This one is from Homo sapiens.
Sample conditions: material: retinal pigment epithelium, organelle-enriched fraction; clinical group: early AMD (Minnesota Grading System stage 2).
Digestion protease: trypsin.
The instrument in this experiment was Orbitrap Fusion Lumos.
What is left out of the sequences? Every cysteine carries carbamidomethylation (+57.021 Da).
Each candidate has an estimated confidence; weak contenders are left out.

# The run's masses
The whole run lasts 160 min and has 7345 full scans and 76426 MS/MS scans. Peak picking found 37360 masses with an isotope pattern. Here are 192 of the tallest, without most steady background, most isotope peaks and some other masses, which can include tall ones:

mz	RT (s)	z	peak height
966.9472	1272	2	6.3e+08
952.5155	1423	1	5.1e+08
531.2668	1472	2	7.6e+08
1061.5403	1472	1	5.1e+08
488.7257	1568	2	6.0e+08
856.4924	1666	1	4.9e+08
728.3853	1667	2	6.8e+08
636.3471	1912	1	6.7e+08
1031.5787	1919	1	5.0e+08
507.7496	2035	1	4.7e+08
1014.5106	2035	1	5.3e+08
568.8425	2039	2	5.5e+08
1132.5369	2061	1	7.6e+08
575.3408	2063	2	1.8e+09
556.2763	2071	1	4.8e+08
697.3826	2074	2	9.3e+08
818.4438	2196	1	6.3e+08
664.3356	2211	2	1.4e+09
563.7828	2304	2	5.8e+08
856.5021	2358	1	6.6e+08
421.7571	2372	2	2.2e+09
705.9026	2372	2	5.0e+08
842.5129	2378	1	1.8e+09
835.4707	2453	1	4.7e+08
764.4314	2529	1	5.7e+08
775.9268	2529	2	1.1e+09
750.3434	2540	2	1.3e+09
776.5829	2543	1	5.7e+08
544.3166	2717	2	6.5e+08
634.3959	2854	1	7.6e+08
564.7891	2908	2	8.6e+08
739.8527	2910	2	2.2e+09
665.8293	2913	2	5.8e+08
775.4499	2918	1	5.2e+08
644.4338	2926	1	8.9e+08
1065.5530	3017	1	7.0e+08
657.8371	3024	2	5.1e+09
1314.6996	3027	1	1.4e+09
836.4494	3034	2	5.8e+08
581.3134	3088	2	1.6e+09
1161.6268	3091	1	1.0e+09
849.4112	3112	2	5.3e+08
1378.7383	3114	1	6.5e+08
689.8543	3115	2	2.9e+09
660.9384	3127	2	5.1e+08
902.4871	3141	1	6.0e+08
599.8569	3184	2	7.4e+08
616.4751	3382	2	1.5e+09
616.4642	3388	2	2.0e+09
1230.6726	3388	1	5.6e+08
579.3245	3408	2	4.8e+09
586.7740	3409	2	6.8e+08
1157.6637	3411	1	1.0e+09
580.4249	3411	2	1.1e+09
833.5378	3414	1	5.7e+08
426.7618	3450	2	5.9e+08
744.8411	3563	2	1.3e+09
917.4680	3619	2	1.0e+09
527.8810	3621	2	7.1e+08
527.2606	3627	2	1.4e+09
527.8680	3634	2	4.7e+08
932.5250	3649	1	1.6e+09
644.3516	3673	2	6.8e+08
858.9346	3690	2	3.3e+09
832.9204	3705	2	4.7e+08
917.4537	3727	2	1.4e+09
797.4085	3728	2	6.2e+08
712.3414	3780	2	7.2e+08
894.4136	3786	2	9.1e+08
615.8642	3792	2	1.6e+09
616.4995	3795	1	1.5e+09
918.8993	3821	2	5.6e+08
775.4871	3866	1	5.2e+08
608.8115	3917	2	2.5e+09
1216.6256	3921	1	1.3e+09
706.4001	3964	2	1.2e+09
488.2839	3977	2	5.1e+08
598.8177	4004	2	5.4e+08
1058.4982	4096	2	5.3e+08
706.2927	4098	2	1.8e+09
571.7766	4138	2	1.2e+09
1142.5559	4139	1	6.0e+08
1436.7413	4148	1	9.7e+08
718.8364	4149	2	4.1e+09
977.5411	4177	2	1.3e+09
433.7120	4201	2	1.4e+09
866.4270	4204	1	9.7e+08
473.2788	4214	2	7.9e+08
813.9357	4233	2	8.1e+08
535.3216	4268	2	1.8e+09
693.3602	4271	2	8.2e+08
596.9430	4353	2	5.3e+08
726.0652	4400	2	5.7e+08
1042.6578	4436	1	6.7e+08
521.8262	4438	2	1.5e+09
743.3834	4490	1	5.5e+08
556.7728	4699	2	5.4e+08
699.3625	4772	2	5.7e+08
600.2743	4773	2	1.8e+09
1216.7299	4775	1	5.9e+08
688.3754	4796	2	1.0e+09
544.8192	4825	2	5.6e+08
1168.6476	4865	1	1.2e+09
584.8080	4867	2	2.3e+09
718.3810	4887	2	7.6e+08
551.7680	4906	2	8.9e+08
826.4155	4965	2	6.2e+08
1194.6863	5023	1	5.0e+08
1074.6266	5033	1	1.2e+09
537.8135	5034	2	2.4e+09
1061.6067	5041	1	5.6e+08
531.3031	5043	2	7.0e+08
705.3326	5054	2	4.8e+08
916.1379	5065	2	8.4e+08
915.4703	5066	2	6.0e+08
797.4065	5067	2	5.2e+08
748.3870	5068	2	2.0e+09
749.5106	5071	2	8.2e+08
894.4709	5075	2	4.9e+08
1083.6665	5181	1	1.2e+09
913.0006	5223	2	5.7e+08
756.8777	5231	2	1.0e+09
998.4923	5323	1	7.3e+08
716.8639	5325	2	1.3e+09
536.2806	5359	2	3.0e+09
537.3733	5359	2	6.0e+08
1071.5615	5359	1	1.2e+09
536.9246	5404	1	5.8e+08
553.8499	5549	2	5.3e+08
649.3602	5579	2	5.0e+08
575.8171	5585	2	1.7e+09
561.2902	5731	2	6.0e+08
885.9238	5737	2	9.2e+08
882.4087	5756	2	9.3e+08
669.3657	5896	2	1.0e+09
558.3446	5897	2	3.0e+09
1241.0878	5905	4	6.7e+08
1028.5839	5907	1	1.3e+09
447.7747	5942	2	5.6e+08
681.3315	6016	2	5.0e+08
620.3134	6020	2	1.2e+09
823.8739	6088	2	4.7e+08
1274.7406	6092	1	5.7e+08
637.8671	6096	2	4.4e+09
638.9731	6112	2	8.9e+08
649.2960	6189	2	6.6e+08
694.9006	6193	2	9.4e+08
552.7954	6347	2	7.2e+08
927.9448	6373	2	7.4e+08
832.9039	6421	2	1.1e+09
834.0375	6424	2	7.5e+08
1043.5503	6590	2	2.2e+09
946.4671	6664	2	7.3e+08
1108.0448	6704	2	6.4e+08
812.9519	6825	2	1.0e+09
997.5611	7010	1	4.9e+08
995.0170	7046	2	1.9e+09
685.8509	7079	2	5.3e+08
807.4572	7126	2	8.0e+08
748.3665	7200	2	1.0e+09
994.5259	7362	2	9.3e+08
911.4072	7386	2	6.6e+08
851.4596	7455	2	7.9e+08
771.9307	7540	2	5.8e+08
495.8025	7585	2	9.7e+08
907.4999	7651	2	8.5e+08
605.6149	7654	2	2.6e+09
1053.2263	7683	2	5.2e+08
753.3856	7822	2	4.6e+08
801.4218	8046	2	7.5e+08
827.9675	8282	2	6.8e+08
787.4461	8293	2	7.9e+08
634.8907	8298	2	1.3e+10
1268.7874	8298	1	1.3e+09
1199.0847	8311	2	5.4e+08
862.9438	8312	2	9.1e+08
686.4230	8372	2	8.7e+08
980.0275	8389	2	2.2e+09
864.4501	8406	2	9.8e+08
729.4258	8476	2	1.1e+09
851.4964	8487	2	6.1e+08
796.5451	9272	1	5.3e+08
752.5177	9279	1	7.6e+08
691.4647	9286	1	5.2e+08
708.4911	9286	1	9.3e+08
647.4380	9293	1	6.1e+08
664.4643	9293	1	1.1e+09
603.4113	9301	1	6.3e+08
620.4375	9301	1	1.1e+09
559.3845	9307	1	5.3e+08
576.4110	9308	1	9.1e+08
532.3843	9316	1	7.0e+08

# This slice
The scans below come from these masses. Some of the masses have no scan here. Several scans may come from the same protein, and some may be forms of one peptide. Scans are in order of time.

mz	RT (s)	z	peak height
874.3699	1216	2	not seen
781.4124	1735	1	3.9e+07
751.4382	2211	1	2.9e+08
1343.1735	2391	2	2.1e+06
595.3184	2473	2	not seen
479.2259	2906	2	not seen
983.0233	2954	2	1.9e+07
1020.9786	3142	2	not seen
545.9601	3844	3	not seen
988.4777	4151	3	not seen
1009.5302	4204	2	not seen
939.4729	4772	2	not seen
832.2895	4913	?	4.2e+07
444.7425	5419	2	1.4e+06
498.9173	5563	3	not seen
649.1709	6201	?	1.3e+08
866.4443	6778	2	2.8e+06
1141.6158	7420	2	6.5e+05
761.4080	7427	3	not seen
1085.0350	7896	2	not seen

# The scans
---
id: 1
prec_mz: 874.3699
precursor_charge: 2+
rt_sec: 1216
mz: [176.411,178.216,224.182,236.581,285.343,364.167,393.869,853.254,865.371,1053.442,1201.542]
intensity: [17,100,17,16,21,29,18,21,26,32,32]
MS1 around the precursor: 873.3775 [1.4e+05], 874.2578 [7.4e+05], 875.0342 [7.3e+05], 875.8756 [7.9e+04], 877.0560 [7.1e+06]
Leading candidate: SEMHREPADTTEGCK
Confidence in the match: weak
Could also be: n/a
Fragment annotation:
y3	364.167
prec-H2O++	865.371
b9	1053.442

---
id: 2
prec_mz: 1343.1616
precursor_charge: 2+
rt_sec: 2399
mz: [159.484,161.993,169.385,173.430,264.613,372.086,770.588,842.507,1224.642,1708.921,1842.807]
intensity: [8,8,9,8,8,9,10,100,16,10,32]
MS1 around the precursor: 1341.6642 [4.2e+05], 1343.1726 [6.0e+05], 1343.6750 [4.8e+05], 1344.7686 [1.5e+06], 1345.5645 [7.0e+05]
Leading candidate: NLTSIGKKWNNQYIEDEHQNPR at M+1
Confidence in the match: weak
Could also be: n/a
Fragment annotation:
b8	842.507
y14	1842.807

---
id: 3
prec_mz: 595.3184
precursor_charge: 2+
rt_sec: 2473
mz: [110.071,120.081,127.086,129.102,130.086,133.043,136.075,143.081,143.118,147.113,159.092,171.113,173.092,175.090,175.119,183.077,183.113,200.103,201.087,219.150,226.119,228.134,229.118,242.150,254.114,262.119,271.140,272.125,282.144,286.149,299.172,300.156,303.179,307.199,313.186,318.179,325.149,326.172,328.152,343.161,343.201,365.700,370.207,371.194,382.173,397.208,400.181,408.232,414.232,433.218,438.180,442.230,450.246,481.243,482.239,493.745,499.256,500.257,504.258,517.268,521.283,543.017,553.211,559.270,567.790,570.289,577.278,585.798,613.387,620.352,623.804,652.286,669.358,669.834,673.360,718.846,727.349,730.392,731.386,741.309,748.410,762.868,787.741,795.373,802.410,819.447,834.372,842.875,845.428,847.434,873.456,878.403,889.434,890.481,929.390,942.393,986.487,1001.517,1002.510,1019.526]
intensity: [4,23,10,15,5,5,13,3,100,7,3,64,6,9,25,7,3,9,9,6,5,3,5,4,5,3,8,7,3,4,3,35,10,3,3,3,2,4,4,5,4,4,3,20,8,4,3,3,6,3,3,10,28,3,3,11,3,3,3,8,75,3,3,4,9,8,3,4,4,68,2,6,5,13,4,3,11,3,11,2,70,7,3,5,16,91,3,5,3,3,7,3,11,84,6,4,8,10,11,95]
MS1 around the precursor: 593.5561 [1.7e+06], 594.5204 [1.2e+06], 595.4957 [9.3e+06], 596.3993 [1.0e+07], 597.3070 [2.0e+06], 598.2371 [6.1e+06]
Leading candidate: AVEAAQVAFQR
Confidence in the match: very strong
Could also be: n/a
Fragment annotation:
immonium F	120.081
AA internal	143.081
a2	143.118
b2	171.113
EA-CO internal	173.092
y1	175.119
EA-H2O internal	183.077
AQ internal	200.103
EA internal	201.087
QV internal	228.134
VE internal	229.118
EAA-H2O internal	254.114
AAQ internal	271.140
EAA internal	272.125
b3-H2O	282.144
y2-NH3	286.149
AQV internal	299.172
b3	300.156
y2	303.179
VAF internal	318.179
AAQV internal	370.207
b4	371.194
EAAQ internal	400.181
a5	414.232
y3-NH3	433.218
b5	442.230
y3	450.246
y4-NH3	504.258
y4	521.283
b6	570.289
y5	620.352
b7	669.358
y6-NH3	731.386
y6	748.410
y7	819.447
y8-NH3	873.456
y8	890.481
y9-H2O	1001.517
y9-NH3	1002.510
y9	1019.526

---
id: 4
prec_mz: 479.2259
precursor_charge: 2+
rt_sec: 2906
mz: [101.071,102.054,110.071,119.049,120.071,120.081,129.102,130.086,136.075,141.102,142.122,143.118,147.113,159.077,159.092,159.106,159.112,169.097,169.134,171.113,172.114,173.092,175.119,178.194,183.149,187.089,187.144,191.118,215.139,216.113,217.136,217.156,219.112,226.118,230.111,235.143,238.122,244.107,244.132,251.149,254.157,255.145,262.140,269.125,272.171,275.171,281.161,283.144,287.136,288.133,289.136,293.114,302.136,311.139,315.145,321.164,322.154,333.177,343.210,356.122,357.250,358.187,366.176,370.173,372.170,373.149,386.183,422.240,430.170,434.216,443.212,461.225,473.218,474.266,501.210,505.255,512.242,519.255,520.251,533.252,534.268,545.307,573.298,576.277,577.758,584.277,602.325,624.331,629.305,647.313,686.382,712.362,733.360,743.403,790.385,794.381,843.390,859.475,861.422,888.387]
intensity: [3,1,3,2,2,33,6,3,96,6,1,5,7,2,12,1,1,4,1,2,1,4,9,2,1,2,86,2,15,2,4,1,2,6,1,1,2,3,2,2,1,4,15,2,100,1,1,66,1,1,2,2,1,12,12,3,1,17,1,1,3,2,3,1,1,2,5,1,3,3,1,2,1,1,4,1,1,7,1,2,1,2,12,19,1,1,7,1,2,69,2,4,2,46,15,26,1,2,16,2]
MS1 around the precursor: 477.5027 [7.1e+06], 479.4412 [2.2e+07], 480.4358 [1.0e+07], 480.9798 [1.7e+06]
Leading candidate: YFAGWADK
Confidence in the match: very strong
Could also be: n/a
Fragment annotation:
immonium F	120.081
y1-H2O	129.102
y1-NH3	130.086
immonium Y	136.075
y1	147.113
immonium W	159.092
FA-CO internal	191.118
GW-CO internal	216.113
FA internal	219.112
GW internal	244.107
y2-H2O	244.132
y2	262.140
a2	283.144
b2	311.139
AGW internal	315.145
y3	333.177
WAD internal	373.149
AGWA internal	386.183
GWAD internal	430.170
y4	519.255
y5	576.277
y6-H2O	629.305
y6	647.313
y7	794.381

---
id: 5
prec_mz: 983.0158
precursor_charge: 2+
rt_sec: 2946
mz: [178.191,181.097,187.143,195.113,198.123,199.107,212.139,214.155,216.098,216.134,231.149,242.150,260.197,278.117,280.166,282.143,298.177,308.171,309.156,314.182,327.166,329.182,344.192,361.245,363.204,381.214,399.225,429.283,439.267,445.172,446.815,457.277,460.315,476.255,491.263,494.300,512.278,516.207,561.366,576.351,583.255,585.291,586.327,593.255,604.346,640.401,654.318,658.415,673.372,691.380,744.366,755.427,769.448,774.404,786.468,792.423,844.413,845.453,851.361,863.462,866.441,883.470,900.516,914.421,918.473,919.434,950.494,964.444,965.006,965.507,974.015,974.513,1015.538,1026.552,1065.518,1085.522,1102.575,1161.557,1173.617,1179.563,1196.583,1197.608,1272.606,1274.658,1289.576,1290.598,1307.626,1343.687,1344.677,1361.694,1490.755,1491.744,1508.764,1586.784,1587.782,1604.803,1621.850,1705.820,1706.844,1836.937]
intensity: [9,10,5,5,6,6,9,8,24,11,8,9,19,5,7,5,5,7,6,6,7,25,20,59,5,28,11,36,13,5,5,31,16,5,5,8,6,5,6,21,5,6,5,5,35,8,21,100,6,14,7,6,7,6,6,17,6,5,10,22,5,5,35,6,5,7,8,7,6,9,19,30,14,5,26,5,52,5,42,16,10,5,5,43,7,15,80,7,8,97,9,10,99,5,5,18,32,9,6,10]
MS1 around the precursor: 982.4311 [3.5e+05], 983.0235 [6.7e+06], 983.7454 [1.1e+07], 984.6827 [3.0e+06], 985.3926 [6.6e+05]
Leading candidate: KSQIFSTASDNQPTVTIK
Confidence in the match: very strong
Could also be: n/a
Fragment annotation:
b2-H2O	198.123
b2-NH3	199.107
QI-CO internal	214.155
SQ internal	216.098
b2	216.134
QI internal	242.150
y2	260.197
PTV-H2O internal	280.166
PTV internal	298.177
b3-NH3	327.166
SQI internal	329.182
b3	344.192
y3	361.245
PTVT internal	399.225
a4	429.283
b4-H2O	439.267
SDNQ internal	445.172
b4	457.277
y4	460.315
y5	561.366
a5	576.351
b5-H2O	586.327
b5	604.346
y6-H2O	640.401
b12++	654.318
y6	658.415
b6-H2O	673.372
b6	691.380
b14-H2O++	744.366
y7-NH3	769.448
y7	786.468
b7	792.423
b16-H2O++	844.413
b8-H2O	845.453
b8	863.462
y16-H2O++	866.441
y8	900.516
b9	950.494
prec-H2O++	974.015
prec-NH3++	974.513
y9	1015.538
b10	1065.518
y10	1102.575
b11-H2O	1161.557
y11	1173.617
b11	1179.563
y12	1274.658
b12-NH3	1290.598
b12	1307.626
y13-H2O	1343.687
y13-NH3	1344.677
y13	1361.694
y14-H2O	1490.755
y14-NH3	1491.744
y14	1508.764
b15-H2O	1586.784
b15-NH3	1587.782
b15	1604.803
y15	1621.850
b16	1705.820
y17	1836.937

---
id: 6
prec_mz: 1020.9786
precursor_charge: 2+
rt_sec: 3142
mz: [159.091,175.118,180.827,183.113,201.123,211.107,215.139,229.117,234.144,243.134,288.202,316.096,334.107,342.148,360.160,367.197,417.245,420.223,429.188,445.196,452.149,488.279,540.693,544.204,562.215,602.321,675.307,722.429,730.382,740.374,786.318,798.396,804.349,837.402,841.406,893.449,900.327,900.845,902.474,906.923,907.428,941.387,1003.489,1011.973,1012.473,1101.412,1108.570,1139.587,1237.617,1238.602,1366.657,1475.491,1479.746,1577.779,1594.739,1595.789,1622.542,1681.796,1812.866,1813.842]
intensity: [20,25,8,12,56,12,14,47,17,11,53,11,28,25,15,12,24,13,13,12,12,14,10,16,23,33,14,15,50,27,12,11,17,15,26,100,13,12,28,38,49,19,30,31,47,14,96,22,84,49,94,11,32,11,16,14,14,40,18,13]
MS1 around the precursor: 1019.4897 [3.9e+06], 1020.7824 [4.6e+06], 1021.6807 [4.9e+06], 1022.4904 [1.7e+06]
Leading candidate: EVMSDLEESKYQNAELR
Confidence in the match: very strong
Could also be: n/a
Fragment annotation:
y1	175.118
a2	201.123
b2-H2O	211.107
LE-CO internal	215.139
b2	229.117
LE internal	243.134
y2	288.202
MSD-H2O internal	316.096
MSD internal	334.107
b3-H2O	342.148
b3	360.160
y3	417.245
KYQ internal	420.223
y4	488.279
b5-H2O	544.204
b5	562.215
y5	602.321
b6	675.307
y6	730.382
y12++	740.374
b7	804.349
y14++	841.406
y7	893.449
y15++	906.923
y15++ iso1	907.428
prec-H2O++	1011.973
prec-NH3++	1012.473
y9	1108.570
y10	1237.617
y11	1366.657
y12	1479.746
y14	1681.796

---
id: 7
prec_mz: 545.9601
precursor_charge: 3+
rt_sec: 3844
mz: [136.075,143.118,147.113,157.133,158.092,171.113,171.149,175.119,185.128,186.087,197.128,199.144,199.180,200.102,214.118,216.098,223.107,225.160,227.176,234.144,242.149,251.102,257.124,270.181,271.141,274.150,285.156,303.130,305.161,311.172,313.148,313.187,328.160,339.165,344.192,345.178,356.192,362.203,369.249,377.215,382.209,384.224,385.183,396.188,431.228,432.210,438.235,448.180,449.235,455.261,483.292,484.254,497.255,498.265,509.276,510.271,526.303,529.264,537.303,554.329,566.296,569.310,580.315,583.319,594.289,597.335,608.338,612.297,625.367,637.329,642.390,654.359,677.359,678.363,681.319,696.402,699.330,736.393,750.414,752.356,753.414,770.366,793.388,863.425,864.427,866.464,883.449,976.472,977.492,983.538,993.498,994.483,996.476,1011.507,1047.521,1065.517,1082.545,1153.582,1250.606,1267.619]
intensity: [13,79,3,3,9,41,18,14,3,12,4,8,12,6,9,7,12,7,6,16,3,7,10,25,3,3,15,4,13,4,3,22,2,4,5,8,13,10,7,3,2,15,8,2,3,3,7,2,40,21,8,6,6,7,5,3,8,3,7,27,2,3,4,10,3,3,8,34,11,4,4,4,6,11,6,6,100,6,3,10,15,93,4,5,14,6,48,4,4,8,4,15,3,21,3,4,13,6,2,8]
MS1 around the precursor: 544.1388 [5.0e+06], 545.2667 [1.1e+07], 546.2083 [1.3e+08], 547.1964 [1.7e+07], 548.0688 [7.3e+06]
Leading candidate: AVVVNAAQLASYSQSK
Confidence in the match: very strong
Could also be: n/a
Fragment annotation:
immonium Y	136.075
a2	143.118
y1	147.113
LA-CO internal	157.133
NA-CO internal	158.092
b2	171.113
VV-CO internal	171.149
LA internal	185.128
NA internal	186.087
VV internal	199.144
AQ internal	200.102
VN internal	214.118
SQ internal	216.098
SY-CO internal	223.107
y2	234.144
QL internal	242.149
SY internal	251.102
NAA internal	257.124
b3	270.181
AAQ internal	271.141
VNA internal	285.156
SQS internal	303.130
VVN internal	313.187
y3-H2O	344.192
y3-NH3	345.178
VNAA internal	356.192
y3	362.203
b4	369.249
VVNA internal	384.224
NAAQ internal	385.183
y4-H2O	431.228
y4-NH3	432.210
y4	449.235
b5	483.292
y9-H2O++	497.255
b6-NH3	537.303
b6	554.329
y5-H2O	594.289
b7-NH3	608.338
y5	612.297
b7	625.367
y6-H2O	681.319
y6	699.330
b8-NH3	736.393
y7-H2O	752.356
y7	770.366
y8	883.449
y9-H2O	993.498
y9-NH3	994.483
y9	1011.507
y10-NH3	1065.517
y10	1082.545
y11	1153.582
y12-NH3	1250.606
y12	1267.619

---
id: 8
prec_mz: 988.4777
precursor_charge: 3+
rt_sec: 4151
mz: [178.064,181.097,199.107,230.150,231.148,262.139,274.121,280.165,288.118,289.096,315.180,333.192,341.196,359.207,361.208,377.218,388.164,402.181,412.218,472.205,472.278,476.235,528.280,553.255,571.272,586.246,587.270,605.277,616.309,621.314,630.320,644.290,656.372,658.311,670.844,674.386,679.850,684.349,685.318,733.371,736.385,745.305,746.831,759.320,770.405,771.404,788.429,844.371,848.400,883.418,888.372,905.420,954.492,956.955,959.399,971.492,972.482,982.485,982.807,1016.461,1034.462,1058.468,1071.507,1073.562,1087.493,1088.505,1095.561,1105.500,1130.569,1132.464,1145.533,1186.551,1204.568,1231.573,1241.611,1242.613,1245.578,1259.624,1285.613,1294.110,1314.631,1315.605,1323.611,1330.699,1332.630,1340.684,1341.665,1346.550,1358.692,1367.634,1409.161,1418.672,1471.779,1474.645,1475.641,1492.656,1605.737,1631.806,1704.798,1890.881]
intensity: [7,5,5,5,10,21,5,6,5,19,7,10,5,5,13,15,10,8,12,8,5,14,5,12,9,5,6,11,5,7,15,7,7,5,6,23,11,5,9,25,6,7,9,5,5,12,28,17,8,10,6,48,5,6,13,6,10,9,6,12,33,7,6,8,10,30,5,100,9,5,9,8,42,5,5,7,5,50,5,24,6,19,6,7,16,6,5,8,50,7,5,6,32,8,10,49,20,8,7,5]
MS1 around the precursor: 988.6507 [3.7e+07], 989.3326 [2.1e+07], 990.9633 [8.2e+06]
Leading candidate: KTFPTVNPSTGEVICQVAEGDKEDVDK
Confidence in the match: very strong
Could also be: n/a
Fragment annotation:
PT-H2O internal	181.097
PT internal	199.107
b2	230.150
y2	262.139
IC internal	274.121
TGE internal	288.118
CQ internal	289.096
b3-H2O	359.207
y3	361.208
b3	377.218
CQV internal	388.164
ICQ internal	402.181
PTVN internal	412.218
PSTGE internal	472.205
y4	476.235
b10-H2O++	528.280
y10++	553.255
PSTGEV internal	571.272
y5-H2O	587.270
y5	605.277
b12-H2O++	621.314
b12++	630.320
b6-H2O	656.372
b13-H2O++	670.844
b6	674.386
b13++	679.850
y6	733.371
y13++	746.831
b7-NH3	771.404
b7	788.429
y7	848.400
y8	905.420
prec-H2O+++	982.485
prec-NH3+++	982.807
y9	1034.462
b10	1073.562
y10-H2O	1087.493
y20++	1088.505
y10	1105.500
y21++	1145.533
y11-H2O	1186.551
y11	1204.568
b12-H2O	1241.611
b12-H2O iso1	1242.613
y23++	1245.578
b12	1259.624
y24++	1294.110
y12-NH3	1315.605
a13	1330.699
y12	1332.630
b13-H2O	1340.684
b13-NH3	1341.665
b13	1358.692
y25++	1367.634
b26++	1409.161
b14	1471.779
y13-H2O	1474.645
y13-NH3	1475.641
y13	1492.656
y14	1605.737
b15	1631.806
y15	1704.798
y17	1890.881

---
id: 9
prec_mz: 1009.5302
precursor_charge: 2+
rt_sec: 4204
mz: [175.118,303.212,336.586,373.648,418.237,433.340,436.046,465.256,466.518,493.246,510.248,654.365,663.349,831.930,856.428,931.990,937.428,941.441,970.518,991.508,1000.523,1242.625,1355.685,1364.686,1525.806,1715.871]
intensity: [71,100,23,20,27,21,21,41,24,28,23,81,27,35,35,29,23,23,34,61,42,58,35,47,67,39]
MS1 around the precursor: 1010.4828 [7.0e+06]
Leading candidate: GVAGAHGLLCLLSDHVDKR
Confidence in the match: very strong
Could also be: n/a
Fragment annotation:
y1	175.118
y2	303.212
y3	418.237
a6	465.256
b6	493.246
y5	654.365
b8	663.349
y14++	831.930
y7	856.428
prec-H2O++	1000.523
y10	1242.625
y11	1355.685
b14	1364.686
y13	1525.806
b17	1715.871

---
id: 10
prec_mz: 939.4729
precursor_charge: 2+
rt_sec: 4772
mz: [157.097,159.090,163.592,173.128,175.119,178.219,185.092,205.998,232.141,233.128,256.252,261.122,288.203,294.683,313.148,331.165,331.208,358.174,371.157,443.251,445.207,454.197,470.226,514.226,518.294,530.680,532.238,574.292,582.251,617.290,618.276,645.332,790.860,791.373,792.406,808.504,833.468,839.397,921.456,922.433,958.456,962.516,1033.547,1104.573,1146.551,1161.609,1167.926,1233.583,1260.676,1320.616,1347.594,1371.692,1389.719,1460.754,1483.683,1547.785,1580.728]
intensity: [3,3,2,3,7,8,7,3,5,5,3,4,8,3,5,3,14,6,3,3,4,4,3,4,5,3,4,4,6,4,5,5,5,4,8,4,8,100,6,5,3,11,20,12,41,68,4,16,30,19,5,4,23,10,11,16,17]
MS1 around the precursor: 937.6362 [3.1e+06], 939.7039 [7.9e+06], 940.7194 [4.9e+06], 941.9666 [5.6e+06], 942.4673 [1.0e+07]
Leading candidate: TTQSAEVGAAETTLTELR
Confidence in the match: very strong
Could also be: n/a
Fragment annotation:
VG internal	157.097
y1	175.119
b2-H2O	185.092
y2	288.203
b3-H2O	313.148
b3	331.165
y4	518.294
b6	618.276
y7	833.468
y8	962.516
y9	1033.547
y10	1104.573
y11	1161.609
y12	1260.676
y13-H2O	1371.692
y13	1389.719
y14	1460.754
y15	1547.785

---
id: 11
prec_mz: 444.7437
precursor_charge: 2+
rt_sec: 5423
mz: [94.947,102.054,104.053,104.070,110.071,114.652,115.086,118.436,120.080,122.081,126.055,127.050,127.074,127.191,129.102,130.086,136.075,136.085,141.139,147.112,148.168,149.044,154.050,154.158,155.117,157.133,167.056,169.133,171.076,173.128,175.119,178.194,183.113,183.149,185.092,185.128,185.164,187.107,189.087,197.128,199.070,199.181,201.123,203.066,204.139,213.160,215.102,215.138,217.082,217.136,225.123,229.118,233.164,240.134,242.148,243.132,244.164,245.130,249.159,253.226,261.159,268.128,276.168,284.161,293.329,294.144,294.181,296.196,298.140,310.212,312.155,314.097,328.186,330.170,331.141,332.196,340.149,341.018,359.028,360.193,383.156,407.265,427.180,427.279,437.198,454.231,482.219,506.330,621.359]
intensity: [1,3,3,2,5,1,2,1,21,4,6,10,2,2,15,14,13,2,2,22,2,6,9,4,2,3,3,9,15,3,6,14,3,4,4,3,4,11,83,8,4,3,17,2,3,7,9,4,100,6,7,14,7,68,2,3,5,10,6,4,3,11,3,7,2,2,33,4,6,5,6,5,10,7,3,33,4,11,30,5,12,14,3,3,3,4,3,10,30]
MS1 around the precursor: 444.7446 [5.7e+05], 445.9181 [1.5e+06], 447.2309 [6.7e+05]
Leading candidate: N[Ammonia-loss]GLDVLFK
Confidence in the match: moderate
Could also be: n/a
Fragment annotation:
immonium F	120.080
a2	127.050
y1-H2O	129.102
y1-NH3	130.086
y1	147.112
a3	240.134
b3	268.128
y2-H2O	276.168
y2	294.181
LDV internal	328.186
b4	383.156
y3	407.265
a5	454.231
b5	482.219
y4	506.330
y5	621.359

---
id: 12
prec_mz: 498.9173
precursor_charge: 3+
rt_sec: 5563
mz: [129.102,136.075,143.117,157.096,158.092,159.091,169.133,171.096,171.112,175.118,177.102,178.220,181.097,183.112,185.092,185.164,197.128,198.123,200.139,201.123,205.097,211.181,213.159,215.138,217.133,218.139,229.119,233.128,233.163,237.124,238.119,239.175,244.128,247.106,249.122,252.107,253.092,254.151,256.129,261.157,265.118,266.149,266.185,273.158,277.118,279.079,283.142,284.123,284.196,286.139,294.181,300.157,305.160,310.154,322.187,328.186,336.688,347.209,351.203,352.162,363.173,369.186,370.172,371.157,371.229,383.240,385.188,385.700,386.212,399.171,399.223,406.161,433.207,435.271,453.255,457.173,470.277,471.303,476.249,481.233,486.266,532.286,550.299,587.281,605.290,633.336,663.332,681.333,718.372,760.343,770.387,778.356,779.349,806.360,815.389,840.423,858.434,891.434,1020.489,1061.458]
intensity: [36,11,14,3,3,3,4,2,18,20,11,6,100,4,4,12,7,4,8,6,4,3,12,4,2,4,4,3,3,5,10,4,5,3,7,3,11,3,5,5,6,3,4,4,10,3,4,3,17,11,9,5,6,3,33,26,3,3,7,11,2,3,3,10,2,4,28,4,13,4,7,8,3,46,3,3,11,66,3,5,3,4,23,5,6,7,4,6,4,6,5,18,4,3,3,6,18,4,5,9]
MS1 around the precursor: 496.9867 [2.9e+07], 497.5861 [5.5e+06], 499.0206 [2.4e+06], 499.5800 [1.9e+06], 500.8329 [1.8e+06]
Leading candidate: unidentified

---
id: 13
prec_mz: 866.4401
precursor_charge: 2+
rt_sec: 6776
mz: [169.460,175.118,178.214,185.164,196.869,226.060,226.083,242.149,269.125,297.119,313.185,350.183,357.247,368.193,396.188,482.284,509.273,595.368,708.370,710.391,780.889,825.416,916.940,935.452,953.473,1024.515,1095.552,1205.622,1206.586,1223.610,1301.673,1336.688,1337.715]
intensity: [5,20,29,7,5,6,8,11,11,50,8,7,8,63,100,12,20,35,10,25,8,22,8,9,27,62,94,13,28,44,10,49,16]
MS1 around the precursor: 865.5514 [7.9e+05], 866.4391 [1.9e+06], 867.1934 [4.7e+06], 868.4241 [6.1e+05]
Leading candidate: [Gln->pyro-Glu]-QNAVLQAAQDDLGHLR
Confidence in the match: very strong
Could also be: n/a
Fragment annotation:
y1	175.118
b2	226.083
LQ internal	242.149
a3	269.125
b3	297.119
LQA internal	313.185
a4	368.193
b4	396.188
y4	482.284
b5	509.273
y5	595.368
b7	708.370
y6	710.391
y7	825.416
y8-H2O	935.452
y8	953.473
y9	1024.515
y10	1095.552
y11-H2O	1205.622
y11-NH3	1206.586
y11	1223.610
y12	1336.688

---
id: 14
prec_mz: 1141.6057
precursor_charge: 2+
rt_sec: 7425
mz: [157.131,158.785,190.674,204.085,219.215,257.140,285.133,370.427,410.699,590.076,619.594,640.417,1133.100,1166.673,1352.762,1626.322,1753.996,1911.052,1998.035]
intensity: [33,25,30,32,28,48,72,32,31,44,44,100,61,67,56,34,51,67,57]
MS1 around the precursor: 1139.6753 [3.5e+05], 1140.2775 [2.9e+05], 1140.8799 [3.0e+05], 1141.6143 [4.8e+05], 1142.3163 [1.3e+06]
Leading candidate: HFSSAGTIESVNLDAIPLAIAR
Confidence in the match: weak
Could also be: n/a
Fragment annotation:
a2	257.140
b2	285.133
y6	640.417
prec-NH3++	1133.100
y11	1166.673
y19	1911.052

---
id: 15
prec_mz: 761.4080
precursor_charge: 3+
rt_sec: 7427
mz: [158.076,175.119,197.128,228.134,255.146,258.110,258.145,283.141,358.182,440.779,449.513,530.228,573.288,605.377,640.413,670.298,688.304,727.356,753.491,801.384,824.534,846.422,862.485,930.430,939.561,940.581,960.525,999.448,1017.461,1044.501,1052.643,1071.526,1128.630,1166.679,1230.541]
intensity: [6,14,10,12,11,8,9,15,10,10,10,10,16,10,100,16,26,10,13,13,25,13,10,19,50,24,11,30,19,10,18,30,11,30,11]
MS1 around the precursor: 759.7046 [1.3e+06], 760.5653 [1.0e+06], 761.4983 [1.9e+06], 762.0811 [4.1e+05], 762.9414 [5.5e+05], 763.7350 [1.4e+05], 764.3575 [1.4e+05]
Leading candidate: HFSSAGTIESVNLDAIPLAIAR
Confidence in the match: very strong
Could also be: n/a
Fragment annotation:
y1	175.119
NL internal	228.134
y6	640.413
b7-H2O	670.298
b7	688.304
y7	753.491
b8	801.384
y8	824.534
b9	930.430
y9	939.561
b10-H2O	999.448
b10	1017.461
y10	1052.643
y11	1166.679

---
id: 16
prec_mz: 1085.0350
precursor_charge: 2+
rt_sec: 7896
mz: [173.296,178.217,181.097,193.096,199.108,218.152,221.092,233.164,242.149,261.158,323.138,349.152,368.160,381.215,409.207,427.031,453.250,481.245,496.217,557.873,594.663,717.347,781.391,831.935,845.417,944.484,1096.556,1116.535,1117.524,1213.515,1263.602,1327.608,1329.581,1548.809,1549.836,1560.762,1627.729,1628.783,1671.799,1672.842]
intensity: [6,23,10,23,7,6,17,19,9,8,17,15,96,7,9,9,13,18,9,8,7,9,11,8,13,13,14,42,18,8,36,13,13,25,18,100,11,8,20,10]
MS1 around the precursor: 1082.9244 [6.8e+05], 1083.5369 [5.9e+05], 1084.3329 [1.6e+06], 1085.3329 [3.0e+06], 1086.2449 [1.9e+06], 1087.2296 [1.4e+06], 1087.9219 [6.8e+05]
Leading candidate: GYFIQPTVFGDVQD[Dehydrated]GMTIAK
Confidence in the match: moderate
Could also be: GYFIQPTVFGDVQDGMT[Dehydrated]IAK (very weak)
Same sequence; the site is what is uncertain.
Fragment annotation (top candidate):
PT-H2O internal	181.097
a2	193.096
PT internal	199.108
y2	218.152
b2	221.092
FI-CO internal	233.164
IQ internal	242.149
FI internal	261.158
b3	368.160
a4	453.250
b4	481.245
y8	845.417
y9	944.484
y11	1116.535
y12	1263.602
y15	1560.762
y16-NH3	1671.799

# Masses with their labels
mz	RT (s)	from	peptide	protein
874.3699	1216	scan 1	SEMHREPADTTEGCK (uncertain)	CRACD, if the peptide is right
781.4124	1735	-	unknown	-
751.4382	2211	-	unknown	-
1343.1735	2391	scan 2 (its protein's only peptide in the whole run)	NLTSIGKKWNNQYIEDEHQNPR at M+1 (uncertain)	ZNF878, if the peptide is right (rests on one peptide)
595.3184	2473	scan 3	AVEAAQVAFQR	ALDH1A3
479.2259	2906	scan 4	YFAGWADK	ALDH1A3 (or a close relative)
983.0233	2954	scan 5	KSQIFSTASDNQPTVTIK	HSPA5
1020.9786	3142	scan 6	EVMSDLEESKYQNAELR	AMPD2
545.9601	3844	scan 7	AVVVNAAQLASYSQSK	SLC25A11
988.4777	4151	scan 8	KTFPTVNPSTGEVICQVAEGDKEDVDK	ALDH2
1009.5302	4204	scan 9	GVAGAHGLLCLLSDHVDKR	GRHPR
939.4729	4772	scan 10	TTQSAEVGAAETTLTELR	KRT18 (or a close relative)
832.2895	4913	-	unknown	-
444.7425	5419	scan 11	N[Ammonia-loss]GLDVLFK (uncertain)	SLC25A11, if the peptide is right
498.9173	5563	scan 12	unknown	-
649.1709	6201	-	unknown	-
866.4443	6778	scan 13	[Gln->pyro-Glu]-QNAVLQAAQDDLGHLR	RABEP1
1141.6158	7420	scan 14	HFSSAGTIESVNLDAIPLAIAR (uncertain)	CRACD, if the peptide is right
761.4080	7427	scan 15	HFSSAGTIESVNLDAIPLAIAR	CRACD
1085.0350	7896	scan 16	GYFIQPTVFGDVQD[Dehydrated]GMTIAK (site uncertain)	ALDH2

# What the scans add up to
- Scans 3 and 4: 2 peptides of Retinaldehyde dehydrogenase 3 (ALDH1A3, P47895). These scans cover residues 74-84 and 143-150 of its 512 residues. 1 of the peptides could also come from a close relative.
- Scans 8 and 16: 2 peptides of Aldehyde dehydrogenase, mitochondrial (ALDH2, P05091). These scans cover residues 52-78 and 395-414 of its 517 residues.